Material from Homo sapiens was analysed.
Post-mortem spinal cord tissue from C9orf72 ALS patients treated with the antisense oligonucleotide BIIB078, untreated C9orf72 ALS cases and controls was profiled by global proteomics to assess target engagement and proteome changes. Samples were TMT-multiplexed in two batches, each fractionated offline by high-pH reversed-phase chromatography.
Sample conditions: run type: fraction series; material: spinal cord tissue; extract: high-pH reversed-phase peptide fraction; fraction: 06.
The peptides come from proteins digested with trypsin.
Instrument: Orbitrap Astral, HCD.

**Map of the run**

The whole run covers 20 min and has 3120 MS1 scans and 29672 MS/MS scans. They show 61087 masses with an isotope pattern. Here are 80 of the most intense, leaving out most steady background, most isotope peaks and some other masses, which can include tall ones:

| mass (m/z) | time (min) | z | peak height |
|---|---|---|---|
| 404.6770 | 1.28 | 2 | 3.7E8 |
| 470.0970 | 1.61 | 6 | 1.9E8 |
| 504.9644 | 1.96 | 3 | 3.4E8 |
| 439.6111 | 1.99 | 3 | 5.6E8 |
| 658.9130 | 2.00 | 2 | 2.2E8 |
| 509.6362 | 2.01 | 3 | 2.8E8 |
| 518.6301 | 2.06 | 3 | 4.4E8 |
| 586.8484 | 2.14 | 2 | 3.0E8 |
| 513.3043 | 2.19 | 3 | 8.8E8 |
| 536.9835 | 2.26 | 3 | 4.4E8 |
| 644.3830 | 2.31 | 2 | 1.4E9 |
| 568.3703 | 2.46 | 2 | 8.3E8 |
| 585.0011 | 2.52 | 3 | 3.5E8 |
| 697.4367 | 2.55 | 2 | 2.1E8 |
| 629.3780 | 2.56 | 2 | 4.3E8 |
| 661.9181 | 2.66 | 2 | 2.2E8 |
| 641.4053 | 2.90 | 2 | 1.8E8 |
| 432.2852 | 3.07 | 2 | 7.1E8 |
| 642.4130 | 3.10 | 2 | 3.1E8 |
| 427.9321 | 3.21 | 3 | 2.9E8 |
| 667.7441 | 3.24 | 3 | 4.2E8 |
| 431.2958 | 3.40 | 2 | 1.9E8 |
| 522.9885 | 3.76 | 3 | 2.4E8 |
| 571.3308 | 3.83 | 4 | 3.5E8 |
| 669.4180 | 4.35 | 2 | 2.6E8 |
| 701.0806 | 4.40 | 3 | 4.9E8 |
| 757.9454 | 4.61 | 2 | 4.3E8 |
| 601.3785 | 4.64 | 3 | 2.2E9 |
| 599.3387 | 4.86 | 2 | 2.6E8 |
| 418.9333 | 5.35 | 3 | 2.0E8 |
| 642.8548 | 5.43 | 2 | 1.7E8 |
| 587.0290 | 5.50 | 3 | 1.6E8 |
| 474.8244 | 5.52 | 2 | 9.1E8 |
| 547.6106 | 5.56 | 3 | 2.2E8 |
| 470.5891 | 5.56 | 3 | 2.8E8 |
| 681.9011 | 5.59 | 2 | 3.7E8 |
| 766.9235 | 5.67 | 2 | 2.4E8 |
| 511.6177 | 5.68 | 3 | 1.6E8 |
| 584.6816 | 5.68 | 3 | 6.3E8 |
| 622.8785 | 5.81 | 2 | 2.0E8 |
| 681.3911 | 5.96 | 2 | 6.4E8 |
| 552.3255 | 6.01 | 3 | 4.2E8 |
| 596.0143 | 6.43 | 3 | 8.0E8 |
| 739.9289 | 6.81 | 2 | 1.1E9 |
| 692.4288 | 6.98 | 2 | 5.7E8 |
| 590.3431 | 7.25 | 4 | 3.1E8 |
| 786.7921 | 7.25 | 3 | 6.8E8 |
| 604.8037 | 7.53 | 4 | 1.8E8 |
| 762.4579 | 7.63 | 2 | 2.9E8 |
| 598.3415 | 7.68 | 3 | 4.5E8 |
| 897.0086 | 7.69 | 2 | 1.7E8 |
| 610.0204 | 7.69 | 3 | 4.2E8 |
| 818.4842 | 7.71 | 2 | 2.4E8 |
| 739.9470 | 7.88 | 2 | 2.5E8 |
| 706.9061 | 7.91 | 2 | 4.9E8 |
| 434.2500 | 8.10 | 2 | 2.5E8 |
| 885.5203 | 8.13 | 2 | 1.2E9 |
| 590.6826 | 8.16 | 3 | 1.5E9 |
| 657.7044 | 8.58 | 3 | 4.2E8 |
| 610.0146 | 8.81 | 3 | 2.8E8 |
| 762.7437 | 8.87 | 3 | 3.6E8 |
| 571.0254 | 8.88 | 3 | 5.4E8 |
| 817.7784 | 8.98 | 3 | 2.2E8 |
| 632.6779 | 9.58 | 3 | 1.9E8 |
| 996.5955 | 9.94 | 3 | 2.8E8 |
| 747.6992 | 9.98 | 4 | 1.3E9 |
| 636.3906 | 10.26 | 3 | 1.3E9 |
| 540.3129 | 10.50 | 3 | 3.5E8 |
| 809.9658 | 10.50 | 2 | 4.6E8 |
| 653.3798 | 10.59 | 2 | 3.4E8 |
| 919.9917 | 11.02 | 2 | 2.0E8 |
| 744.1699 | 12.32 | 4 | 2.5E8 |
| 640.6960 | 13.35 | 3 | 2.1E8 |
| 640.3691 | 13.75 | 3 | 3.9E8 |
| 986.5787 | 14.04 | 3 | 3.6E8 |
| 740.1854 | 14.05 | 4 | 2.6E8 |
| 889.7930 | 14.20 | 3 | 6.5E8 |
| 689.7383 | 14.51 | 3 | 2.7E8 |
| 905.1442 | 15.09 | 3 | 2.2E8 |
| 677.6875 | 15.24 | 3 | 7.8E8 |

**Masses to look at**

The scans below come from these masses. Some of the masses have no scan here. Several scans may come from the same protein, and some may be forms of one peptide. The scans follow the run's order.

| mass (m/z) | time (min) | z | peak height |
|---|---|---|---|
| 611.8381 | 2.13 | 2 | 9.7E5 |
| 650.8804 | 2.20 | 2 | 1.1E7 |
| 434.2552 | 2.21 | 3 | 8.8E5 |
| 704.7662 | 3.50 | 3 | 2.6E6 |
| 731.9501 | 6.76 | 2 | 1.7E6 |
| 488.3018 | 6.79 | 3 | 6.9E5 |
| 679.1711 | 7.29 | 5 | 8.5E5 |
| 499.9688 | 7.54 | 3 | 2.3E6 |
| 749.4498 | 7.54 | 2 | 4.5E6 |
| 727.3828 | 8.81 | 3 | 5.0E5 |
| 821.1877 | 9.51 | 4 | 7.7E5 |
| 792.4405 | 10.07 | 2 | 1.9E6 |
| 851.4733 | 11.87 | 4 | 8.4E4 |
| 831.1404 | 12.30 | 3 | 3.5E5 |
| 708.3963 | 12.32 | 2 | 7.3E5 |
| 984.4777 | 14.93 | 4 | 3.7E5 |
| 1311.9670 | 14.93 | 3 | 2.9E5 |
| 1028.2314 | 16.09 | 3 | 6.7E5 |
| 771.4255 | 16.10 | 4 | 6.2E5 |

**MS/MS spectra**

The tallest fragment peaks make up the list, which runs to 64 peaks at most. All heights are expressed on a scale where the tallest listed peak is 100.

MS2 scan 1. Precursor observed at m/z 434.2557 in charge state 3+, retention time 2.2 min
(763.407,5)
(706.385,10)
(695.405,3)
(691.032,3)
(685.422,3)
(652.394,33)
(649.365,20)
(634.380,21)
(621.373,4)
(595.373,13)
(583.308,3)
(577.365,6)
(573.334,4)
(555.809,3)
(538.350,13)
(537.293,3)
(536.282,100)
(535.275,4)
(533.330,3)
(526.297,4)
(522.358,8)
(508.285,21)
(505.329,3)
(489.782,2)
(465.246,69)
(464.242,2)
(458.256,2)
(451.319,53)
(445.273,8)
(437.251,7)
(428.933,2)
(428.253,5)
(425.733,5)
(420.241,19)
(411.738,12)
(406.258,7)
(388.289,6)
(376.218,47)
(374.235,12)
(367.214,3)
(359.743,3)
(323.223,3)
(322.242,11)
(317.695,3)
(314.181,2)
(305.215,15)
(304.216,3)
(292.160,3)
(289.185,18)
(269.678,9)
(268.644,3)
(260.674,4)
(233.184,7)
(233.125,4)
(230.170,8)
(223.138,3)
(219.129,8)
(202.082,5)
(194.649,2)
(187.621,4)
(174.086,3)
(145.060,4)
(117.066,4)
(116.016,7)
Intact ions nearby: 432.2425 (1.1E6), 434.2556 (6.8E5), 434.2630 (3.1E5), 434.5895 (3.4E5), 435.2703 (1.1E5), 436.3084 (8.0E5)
Call: [TMTpro]-C[Carbamidomethyl]ALGGSK[TMTpro] - 99%
Assignments: b2 536.28, b1 465.25, y1 451.32, y4 652.39, y4-H2O 634.38, a2 508.29, b3 649.37, y3-H2O++ 289.19, tag ion 305.22, y2 538.35, y3 595.37, y5-H2O++ 374.24, b4 706.39, y2++ 269.68, a1 437.25, y3-H2O 577.37, precursor-H2O+++ 428.25, b5 763.41, int(GGS) 202.08, int(GS) 145.06, int(GS-CO) 117.07, a3 621.37, y2-H2O++ 260.67, y4-H2O++ 317.70

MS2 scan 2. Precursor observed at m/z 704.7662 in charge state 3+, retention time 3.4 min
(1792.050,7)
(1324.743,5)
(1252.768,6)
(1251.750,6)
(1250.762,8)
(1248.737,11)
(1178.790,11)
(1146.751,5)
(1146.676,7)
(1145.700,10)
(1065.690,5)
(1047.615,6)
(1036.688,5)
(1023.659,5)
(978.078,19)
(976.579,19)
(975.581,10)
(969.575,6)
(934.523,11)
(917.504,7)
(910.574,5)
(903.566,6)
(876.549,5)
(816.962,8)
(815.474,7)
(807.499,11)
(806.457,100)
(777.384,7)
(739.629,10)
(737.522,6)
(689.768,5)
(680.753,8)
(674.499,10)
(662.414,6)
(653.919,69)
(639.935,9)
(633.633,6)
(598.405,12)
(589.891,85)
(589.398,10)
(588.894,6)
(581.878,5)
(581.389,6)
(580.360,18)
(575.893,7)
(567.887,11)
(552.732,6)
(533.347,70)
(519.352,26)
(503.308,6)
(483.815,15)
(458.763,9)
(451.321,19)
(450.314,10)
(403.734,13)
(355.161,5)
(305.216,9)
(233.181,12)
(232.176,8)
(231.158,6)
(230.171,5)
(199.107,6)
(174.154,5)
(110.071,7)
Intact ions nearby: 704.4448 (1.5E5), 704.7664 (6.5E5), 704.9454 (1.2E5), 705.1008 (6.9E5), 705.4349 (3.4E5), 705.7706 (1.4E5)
Call: [TMTpro]-K[TMTpro]TQVLQPEEK[TMTpro] - 99%
Assignments: y4 806.46, b5++ 589.89, b4++ 533.35, b6++ 653.92, y1 451.32, y2 580.36, b3++ 483.82, y4++ 403.73, b5 1178.79, y5 934.52, tag ion 305.22, y5-H2O++ 458.76, y5-NH3 917.50, y7 1146.68, y6 1047.62, b5-NH3++ 581.39, b1 737.52, b4 1065.69, int(QPE) 355.16

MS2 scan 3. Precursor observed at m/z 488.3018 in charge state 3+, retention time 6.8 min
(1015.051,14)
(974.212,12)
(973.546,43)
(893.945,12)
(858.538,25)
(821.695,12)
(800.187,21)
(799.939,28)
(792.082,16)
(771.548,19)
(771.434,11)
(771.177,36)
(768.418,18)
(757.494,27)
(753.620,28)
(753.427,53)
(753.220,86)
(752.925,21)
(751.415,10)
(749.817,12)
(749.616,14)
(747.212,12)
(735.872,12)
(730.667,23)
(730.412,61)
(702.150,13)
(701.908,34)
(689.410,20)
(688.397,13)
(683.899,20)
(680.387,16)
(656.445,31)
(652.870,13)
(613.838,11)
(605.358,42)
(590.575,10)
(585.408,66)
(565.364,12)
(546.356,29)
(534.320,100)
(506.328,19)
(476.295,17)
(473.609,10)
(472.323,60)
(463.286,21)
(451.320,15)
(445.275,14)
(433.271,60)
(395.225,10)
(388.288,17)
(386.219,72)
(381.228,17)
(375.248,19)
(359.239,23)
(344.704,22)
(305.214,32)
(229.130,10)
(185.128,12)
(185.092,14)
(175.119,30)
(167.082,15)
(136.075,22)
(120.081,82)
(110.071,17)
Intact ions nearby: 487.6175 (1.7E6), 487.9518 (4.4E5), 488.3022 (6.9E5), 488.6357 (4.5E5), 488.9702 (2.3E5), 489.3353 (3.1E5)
Call: [TMTpro]-ASAATTAILIAR - 99%
Assignments: b3 534.32, y5 585.41, y4 472.32, b4 605.36, tag ion 305.21, y6 656.45, y1 175.12, y7 757.49, y8 858.54, y3 359.24, b2 463.29, a3 506.33, b2-H2O 445.28, b5-H2O 688.40, y2-NH3 229.13

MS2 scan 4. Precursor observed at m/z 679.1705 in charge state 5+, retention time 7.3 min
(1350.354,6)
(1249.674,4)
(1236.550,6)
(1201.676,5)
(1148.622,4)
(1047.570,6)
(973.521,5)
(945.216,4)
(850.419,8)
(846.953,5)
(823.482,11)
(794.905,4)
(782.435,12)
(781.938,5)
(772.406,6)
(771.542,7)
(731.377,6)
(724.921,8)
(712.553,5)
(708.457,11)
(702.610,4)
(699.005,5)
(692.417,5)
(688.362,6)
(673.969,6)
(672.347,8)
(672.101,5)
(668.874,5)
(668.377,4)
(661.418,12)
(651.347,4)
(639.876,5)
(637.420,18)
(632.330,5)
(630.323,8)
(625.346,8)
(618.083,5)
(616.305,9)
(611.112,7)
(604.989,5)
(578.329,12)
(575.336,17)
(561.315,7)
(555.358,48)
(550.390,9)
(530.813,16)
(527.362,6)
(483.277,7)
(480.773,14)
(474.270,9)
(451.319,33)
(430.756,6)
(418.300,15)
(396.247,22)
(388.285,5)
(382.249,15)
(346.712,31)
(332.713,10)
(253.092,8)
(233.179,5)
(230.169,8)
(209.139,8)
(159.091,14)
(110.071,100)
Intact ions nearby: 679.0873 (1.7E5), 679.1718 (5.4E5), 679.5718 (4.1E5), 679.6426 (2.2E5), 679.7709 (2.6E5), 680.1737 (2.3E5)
Call: [TMTpro]-LHHVSSLAWLDEHTLVTTSHDASVK[TMTpro] - 99%
Assignments: H immonium 110.07, b2 555.36, y1 451.32, b3++ 346.71, b4++ 396.25, y3 637.42, b8++ 575.34, b7-H2O++ 530.81, b1 418.30, W immonium 159.09, y6++ 480.77, b11++ 782.44, y4 708.46, y5 823.48, y2 550.39, b6-H2O++ 474.27, int(HD) 253.09, y9++ 625.35, b10++ 724.92, b6++ 483.28, a2 527.36, y7 1047.57, b5-H2O++ 430.76, b3 692.42, y12++ 781.94, b12++ 846.95, b9++ isotope 668.87, b9++ 668.38, y9 1249.67, y8 1148.62

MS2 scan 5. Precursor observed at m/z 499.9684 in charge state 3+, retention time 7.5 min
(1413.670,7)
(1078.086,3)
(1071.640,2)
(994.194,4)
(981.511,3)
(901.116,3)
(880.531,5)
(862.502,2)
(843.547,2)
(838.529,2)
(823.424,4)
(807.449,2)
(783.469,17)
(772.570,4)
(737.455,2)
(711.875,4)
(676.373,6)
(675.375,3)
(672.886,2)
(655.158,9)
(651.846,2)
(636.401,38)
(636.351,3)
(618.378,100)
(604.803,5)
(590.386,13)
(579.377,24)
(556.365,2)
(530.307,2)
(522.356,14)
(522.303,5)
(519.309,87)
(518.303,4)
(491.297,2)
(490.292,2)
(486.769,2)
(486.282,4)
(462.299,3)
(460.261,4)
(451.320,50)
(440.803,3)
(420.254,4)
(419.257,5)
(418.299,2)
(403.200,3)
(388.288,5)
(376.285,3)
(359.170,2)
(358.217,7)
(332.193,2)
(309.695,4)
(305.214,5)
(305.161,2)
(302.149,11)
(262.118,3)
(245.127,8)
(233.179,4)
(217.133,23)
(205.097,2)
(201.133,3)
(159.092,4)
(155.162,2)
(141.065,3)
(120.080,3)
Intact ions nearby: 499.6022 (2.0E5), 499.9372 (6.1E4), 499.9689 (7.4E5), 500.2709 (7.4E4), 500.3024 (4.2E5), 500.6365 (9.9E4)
Call: [TMTpro]-VDVPFGGAK[TMTpro] - 99%
Assignments: b3 618.38, b2 519.31, y1 451.32, y4 636.40, y3 579.38, int(PF-CO) 217.13, y5 783.47, y2 522.36, a3 590.39, int(PFG) 302.15, int(PF) 245.13, tag ion 305.21, int(FGG) 262.12, F immonium 120.08, a1 376.29, int(PFGG) 359.17, b5 862.50, int(FG) 205.10

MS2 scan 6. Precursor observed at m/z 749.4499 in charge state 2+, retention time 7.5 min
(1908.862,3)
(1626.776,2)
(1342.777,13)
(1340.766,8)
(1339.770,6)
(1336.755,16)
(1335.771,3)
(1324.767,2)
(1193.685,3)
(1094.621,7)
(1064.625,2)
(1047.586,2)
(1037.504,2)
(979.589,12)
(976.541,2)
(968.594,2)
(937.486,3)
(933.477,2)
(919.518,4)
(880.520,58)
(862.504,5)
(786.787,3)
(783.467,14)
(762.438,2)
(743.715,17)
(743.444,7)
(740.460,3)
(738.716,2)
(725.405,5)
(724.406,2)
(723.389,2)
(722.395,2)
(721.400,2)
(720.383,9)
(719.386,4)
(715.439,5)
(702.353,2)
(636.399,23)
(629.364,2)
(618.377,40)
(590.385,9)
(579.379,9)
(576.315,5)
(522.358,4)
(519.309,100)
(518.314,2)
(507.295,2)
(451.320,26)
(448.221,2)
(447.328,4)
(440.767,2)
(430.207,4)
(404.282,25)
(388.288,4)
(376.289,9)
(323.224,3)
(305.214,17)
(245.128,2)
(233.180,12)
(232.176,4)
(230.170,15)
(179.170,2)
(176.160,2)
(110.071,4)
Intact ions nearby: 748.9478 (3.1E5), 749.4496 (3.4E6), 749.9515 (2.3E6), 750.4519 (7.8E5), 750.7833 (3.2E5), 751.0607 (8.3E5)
Same neutral mass as scan 5, at another charge and at about the same time. Recurring here: that scan's b2, b3, b5, y1, y2, y3, y4 and y5.
Call: [TMTpro]-VDVPFGGAK[TMTpro] - 99%
Assignments: b2 519.31, y6 880.52, b3 618.38, y1 451.32, b1 404.28, y4 636.40, tag ion 305.21, y5 783.47, y7 979.59, a3 590.39, a1 376.29, y3 579.38, y8 1094.62, b4 715.44, b5 862.50, int(PFGGA) 430.21, y2 522.36, b6 919.52, b8 1047.59, int(PF) 245.13, y6++ 440.77, b7 976.54

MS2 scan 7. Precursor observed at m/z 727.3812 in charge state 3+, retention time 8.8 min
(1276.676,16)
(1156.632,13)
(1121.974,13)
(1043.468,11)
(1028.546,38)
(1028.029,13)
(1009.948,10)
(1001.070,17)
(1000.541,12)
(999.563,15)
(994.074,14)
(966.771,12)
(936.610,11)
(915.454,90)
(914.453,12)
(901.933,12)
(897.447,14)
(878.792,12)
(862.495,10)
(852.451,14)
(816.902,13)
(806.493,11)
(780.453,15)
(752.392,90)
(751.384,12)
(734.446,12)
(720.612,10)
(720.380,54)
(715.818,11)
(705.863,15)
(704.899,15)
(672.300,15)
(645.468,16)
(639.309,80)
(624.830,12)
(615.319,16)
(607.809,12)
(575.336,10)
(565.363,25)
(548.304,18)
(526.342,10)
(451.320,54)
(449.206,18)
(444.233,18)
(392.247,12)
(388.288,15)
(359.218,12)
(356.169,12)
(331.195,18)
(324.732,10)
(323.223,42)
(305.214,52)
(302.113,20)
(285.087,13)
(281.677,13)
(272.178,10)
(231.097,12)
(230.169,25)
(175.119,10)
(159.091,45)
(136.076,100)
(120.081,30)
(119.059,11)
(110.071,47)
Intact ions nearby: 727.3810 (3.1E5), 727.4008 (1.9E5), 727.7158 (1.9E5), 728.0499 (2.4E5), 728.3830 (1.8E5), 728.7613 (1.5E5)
Call: [TMTpro]-SSC[Carbamidomethyl]IYLWDANTNK[TMTpro] - 99%
Assignments: Y immonium 136.08, b4 752.39, b5 915.45, b3 639.31, y1 451.32, tag ion 305.21, W immonium 159.09, b6 1028.55, y2 565.36, int(WD) 302.11, y4 780.45, b5-H2O 897.45, a6 1000.54, b1 392.25, y8-NH3++ 624.83

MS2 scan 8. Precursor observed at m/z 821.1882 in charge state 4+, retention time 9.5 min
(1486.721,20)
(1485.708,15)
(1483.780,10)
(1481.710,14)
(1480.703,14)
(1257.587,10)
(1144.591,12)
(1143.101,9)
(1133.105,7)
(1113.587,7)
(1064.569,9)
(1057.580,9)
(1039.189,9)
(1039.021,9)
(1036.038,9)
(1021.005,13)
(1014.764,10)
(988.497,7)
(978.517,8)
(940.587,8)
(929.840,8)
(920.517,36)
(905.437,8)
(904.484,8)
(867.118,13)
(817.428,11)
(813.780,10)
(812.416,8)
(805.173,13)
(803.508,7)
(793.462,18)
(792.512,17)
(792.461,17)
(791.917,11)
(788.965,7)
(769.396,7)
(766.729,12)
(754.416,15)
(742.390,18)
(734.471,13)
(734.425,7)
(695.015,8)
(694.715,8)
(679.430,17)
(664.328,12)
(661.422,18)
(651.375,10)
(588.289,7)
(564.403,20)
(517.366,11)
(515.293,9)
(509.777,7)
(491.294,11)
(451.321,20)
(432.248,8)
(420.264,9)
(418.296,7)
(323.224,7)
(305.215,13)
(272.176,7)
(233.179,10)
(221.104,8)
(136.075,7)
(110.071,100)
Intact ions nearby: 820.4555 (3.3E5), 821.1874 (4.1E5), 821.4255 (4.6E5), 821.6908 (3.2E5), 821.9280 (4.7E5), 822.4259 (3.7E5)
Call: [TMTpro]-LVSGMQHPGSAGGVYETTQHFIDIK[TMTpro] via the M+1 peak - 99%
Assignments: H immonium 110.07, b6 920.52, y1 451.32, y2 564.40, b13++ 742.39, b4 661.42, b5 isotope 793.46, y3 679.43, y4 792.51, b5 792.46, tag ion 305.22, b2 517.37, b14++ 791.92, b13 1483.78, b7 1057.58, b18++ 1039.02, b17++ 988.50, Y immonium 136.08, b1 418.30

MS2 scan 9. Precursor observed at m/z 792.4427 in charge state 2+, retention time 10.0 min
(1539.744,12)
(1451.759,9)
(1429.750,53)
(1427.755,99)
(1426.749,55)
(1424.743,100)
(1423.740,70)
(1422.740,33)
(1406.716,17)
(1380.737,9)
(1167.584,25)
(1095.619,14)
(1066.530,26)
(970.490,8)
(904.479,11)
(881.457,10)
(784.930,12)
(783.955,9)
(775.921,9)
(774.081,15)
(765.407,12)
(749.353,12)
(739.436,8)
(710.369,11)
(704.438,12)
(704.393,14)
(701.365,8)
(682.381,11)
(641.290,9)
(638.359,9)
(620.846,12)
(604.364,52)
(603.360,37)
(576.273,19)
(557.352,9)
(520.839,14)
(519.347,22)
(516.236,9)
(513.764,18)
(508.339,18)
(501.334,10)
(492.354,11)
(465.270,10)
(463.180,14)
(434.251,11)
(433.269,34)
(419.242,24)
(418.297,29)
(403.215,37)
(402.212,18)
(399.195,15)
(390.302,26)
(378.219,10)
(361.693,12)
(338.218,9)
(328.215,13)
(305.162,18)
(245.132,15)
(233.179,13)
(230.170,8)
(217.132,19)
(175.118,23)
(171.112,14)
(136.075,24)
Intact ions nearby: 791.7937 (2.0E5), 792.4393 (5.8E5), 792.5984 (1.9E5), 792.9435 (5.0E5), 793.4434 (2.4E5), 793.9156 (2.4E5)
Call: [TMTpro]-LTPSYDLAPFR - 99%
Assignments: y5 603.36, b1 418.30, a1 390.30, y3 419.24, Y immonium 136.08, y1 175.12, b2 519.35, y3-NH3 402.21, y2-NH3 305.16, y7 881.46, b2-H2O 501.33, y6-NH3 701.37

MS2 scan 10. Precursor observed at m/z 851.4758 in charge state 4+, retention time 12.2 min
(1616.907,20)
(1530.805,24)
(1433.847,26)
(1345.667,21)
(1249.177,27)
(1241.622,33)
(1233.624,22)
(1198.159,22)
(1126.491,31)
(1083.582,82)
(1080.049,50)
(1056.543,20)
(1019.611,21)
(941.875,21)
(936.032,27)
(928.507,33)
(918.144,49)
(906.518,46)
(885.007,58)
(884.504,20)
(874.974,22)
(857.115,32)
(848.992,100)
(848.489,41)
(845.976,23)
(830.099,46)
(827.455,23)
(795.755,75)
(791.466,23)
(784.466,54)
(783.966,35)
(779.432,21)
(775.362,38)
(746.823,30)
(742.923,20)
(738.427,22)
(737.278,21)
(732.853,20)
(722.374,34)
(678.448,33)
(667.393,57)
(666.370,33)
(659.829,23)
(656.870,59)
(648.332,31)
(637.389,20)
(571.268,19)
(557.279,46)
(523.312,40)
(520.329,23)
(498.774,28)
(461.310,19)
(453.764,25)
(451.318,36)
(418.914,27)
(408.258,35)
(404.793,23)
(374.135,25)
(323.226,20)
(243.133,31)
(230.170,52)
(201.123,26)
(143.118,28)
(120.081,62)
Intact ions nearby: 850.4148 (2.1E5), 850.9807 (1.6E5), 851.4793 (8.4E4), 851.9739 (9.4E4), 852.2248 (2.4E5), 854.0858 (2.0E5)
Call: [TMTpro]-AK[TMTpro]PYEGSILEADC[Carbamidomethyl]DILIPAASEK[TMTpro] - 90%
Assignments: b10++ 848.99, y3 667.39, b9++ 784.47, y6 906.52, y1 451.32, b17++ 1249.18, y6++ 453.76, y5-H2O 791.47, y4 738.43, y7 1019.61, b11++ 884.50

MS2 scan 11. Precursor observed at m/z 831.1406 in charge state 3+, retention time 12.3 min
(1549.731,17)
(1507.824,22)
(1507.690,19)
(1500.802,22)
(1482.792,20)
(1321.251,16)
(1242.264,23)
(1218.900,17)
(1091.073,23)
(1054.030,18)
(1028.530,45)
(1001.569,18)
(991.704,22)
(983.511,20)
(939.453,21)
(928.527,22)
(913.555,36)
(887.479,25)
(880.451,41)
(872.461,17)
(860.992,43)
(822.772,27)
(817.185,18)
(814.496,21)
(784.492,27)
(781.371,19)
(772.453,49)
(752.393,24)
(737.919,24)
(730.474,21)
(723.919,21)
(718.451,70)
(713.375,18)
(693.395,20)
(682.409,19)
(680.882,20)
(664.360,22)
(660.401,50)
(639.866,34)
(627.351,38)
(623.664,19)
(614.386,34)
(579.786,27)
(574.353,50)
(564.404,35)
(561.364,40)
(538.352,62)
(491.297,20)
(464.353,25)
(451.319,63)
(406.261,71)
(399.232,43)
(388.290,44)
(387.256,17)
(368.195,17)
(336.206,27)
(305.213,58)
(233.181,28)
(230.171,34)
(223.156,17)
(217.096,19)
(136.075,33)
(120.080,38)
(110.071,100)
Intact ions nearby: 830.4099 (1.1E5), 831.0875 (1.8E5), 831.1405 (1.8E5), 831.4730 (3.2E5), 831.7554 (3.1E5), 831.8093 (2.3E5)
Call: [TMTpro]-TPAPLQHLDTLLDGTYK[TMTpro] - 90%
Assignments: H immonium 110.07, b1 406.26, y1 451.32, tag ion 305.21, b3 574.35, y4 772.45, y2 614.39, Y immonium 136.08, b5 784.49, y5 887.48, b11-NH3++ 737.92, b10-H2O++ 680.88

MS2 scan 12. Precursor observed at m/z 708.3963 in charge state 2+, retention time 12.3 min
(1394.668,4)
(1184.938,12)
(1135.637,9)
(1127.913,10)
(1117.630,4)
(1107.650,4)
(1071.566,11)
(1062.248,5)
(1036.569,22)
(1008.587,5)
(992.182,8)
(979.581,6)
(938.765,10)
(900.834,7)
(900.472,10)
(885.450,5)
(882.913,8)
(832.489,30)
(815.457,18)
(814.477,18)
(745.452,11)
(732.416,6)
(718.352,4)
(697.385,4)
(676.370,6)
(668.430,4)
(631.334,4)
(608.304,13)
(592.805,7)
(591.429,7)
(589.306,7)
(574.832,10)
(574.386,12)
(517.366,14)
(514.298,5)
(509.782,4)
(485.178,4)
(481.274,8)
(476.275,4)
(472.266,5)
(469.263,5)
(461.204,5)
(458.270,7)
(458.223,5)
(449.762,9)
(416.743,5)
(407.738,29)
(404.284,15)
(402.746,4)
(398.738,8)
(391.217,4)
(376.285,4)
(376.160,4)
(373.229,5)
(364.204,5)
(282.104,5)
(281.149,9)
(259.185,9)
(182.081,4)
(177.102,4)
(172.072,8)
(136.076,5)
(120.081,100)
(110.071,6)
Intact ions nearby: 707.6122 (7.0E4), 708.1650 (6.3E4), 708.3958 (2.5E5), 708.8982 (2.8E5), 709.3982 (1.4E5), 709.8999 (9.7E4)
Call: [TMTpro]-VIGNGSFGVVY - 99%
Assignments: F immonium 120.08, b6 832.49, b8 1036.57, b6-H2O 814.48, b6-NH3 815.46, b1 404.28, b2 517.37, b3 574.39, b5 745.45, b9 1135.64, y2 281.15, int(GN) 172.07, Y immonium 136.08, y1 182.08, a9 1107.65, b9-H2O 1117.63, a1 376.29

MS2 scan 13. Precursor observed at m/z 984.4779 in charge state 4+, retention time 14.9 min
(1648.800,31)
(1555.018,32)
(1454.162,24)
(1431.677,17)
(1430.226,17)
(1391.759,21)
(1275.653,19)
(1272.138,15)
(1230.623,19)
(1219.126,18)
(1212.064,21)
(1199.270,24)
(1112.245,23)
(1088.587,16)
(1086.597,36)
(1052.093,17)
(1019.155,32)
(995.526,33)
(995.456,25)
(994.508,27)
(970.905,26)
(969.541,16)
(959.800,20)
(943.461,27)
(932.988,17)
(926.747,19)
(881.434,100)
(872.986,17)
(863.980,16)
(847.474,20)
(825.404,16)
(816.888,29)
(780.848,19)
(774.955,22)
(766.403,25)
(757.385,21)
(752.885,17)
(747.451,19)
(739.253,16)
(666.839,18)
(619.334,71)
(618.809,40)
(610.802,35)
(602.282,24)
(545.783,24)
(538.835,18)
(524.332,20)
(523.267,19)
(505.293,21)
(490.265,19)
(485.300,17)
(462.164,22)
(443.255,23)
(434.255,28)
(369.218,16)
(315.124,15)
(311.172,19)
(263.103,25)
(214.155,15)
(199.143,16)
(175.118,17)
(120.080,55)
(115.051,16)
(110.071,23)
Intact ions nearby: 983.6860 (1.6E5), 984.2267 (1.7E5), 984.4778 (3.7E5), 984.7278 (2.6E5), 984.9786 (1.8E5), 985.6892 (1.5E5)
Call: [TMTpro]-EANFDINQLYDC[Carbamidomethyl]NWVVVNC[Carbamidomethyl]STPGNFFHVLR via the M+2 peak - 90%
Assignments: b5 881.43, b3 619.33, F immonium 120.08, y9 1086.60, b1 434.26, b6 994.51, b4 766.40, H immonium 110.07, b2 505.29, y4 524.33, y1 175.12

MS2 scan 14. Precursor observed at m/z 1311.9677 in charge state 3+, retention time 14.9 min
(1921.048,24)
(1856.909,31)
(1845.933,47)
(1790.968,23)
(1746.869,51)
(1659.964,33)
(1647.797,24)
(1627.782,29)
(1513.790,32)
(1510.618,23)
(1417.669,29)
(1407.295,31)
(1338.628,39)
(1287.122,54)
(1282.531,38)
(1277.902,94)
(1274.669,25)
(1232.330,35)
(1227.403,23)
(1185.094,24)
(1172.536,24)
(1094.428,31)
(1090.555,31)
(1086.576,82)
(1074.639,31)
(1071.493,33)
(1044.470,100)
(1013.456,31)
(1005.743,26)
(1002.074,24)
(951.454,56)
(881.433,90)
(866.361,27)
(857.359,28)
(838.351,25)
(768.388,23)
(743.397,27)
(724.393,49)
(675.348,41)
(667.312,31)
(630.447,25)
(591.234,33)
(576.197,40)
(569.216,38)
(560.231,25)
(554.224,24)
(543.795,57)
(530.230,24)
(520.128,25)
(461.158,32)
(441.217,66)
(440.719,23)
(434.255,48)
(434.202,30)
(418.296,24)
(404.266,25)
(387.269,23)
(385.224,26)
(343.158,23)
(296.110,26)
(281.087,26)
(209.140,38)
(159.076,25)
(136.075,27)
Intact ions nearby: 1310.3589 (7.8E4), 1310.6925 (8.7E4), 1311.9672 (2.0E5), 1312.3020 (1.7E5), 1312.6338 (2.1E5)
Call: [TMTpro]-EANFDINQLYDC[Carbamidomethyl]NWVVVNC[Carbamidomethyl]STPGNFFHVLR via the M+1 peak - 90%
Assignments: b5 881.43, y9 1086.58, y9++ 543.80, y15 1746.87, b1 434.26, y16 1845.93, int(C[Carbamidomethyl]NW) 461.16, b7-H2O 1090.56, y12-NH3 1417.67, b11 1627.78, Y immonium 136.08, int(WVV) 385.22, y11 1274.67, y14 1647.80, y3 387.27, int(DIN) 343.16

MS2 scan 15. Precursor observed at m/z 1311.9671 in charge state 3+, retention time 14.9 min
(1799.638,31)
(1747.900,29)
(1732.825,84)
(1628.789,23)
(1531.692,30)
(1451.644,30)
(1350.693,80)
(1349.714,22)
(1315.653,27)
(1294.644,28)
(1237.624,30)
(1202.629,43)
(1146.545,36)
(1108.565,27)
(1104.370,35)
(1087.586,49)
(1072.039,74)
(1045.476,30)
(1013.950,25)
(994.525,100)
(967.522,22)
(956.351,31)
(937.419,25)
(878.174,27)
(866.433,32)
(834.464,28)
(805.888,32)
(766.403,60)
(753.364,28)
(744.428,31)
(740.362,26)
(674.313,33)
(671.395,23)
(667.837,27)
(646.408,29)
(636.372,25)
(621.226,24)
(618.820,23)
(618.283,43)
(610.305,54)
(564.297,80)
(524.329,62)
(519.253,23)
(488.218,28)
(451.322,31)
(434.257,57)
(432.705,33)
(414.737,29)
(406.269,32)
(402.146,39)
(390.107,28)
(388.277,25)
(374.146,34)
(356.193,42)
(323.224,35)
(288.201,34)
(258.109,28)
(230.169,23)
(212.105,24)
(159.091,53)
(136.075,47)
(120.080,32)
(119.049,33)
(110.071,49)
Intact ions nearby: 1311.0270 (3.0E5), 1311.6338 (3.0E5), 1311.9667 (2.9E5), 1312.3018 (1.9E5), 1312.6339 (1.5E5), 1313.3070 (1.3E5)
Call: [TMTpro]-EANFDINQLYDC[Carbamidomethyl]NWVVVNC[Carbamidomethyl]STPGNFFHVLR via the M+1 peak - 90%
Assignments: b6 994.53, y4 524.33, b4 766.40, b1 434.26, W immonium 159.09, H immonium 110.07, Y immonium 136.08, int(INQ) 356.19, y2 288.20, int(VNC[Carbamidomethyl]) 374.15, F immonium 120.08, a1 406.27, y13-NH3 1531.69, int(DC[Carbamidomethyl]N) 390.11, b7 1108.57, y5 671.40, int(NQLY) 519.25, b9 1349.71

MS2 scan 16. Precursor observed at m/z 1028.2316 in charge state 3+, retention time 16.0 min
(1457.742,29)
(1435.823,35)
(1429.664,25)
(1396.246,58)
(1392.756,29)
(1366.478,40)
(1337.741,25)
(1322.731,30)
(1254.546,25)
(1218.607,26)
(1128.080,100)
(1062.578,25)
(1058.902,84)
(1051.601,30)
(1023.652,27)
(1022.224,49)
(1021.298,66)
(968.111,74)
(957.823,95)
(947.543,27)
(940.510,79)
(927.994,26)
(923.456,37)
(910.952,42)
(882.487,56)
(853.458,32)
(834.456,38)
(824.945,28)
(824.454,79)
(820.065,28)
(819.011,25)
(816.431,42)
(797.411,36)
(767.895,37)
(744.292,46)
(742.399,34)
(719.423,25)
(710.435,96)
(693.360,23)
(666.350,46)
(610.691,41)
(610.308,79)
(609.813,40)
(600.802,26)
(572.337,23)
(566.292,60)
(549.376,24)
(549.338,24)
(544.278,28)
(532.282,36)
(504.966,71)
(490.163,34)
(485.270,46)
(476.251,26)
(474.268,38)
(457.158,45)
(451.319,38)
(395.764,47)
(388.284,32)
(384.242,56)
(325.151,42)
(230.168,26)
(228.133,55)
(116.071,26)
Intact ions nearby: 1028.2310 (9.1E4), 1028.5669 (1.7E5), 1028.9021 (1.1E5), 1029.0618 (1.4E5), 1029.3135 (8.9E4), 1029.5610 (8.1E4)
Call: [TMTpro]-LVSDDLDSSLANLVGNLGIGN[Deamidated]GTTK[TMTpro] - 85%
Assignments: y4 710.44, y6 882.49, precursor-H2O+++ 1022.22, b5-H2O 816.43, y1 451.32, b5 834.46, y12 1435.82, b6 947.54, b9-H2O 1218.61, b4 719.42, b7 1062.58

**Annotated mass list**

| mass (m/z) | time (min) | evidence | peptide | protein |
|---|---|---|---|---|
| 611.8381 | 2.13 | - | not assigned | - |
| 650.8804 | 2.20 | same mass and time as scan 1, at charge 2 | [TMTpro]-C[Carbamidomethyl]ALGGSK[TMTpro] | WDR1 |
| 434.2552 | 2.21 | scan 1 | [TMTpro]-C[Carbamidomethyl]ALGGSK[TMTpro] | WDR1 |
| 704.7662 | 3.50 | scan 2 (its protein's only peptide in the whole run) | [TMTpro]-K[TMTpro]TQVLQPEEK[TMTpro] | AFG3L2 (rests on one peptide) |
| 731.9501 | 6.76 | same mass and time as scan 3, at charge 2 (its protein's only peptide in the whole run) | [TMTpro]-ASAATTAILIAR | SERPINE2 (rests on one peptide) |
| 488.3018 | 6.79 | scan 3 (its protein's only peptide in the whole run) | [TMTpro]-ASAATTAILIAR | SERPINE2 (rests on one peptide) |
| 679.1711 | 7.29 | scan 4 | [TMTpro]-LHHVSSLAWLDEHTLVTTSHDASVK[TMTpro] | WDR1 |
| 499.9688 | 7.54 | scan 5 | [TMTpro]-VDVPFGGAK[TMTpro] | GLUD1 (or a close relative) |
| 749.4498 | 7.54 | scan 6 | [TMTpro]-VDVPFGGAK[TMTpro] | GLUD1 (or a close relative) |
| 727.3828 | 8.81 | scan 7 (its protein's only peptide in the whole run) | [TMTpro]-SSC[Carbamidomethyl]IYLWDANTNK[TMTpro] | WDR19 (rests on one peptide) |
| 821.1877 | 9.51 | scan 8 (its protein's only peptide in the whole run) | [TMTpro]-LVSGMQHPGSAGGVYETTQHFIDIK[TMTpro] via the M+1 peak | LMAN1 (rests on one peptide) |
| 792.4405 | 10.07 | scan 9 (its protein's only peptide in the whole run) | [TMTpro]-LTPSYDLAPFR | PIPOX (rests on one peptide) |
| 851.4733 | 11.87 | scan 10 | [TMTpro]-AK[TMTpro]PYEGSILEADC[Carbamidomethyl]DILIPAASEK[TMTpro] | GLUD1 |
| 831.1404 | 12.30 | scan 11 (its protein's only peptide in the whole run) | [TMTpro]-TPAPLQHLDTLLDGTYK[TMTpro] | BBS9 (rests on one peptide) |
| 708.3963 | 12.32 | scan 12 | [TMTpro]-VIGNGSFGVVY | GSK3A (or a close relative) |
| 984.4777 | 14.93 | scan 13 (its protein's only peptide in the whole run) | [TMTpro]-EANFDINQLYDC[Carbamidomethyl]NWVVVNC[Carbamidomethyl]STPGNFFHVLR via the M+2 peak | OGDH (rests on one peptide) |
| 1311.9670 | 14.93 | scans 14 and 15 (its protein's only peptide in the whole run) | [TMTpro]-EANFDINQLYDC[Carbamidomethyl]NWVVVNC[Carbamidomethyl]STPGNFFHVLR via the M+1 peak | OGDH (rests on one peptide) |
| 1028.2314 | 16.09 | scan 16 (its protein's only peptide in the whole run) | [TMTpro]-LVSDDLDSSLANLVGNLGIGN[Deamidated]GTTK[TMTpro] | PICALM (rests on one peptide) |
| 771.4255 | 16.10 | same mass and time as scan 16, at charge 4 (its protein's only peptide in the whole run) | [TMTpro]-LVSDDLDSSLANLVGNLGIGN[Deamidated]GTTK[TMTpro] | PICALM (rests on one peptide) |

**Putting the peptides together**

- Scans 1 and 4: 2 peptides of WD repeat-containing protein 1 (WDR1, O75083). These scans cover residues 225-231 and 576-600 of its 606 residues.
- Scans 5, 6 and 10: 2 peptides of Glutamate dehydrogenase 1, mitochondrial (GLUD1, P00367). These scans cover residues 175-183 and 364-386 of its 558 residues. 1 of the peptides could also come from a close relative.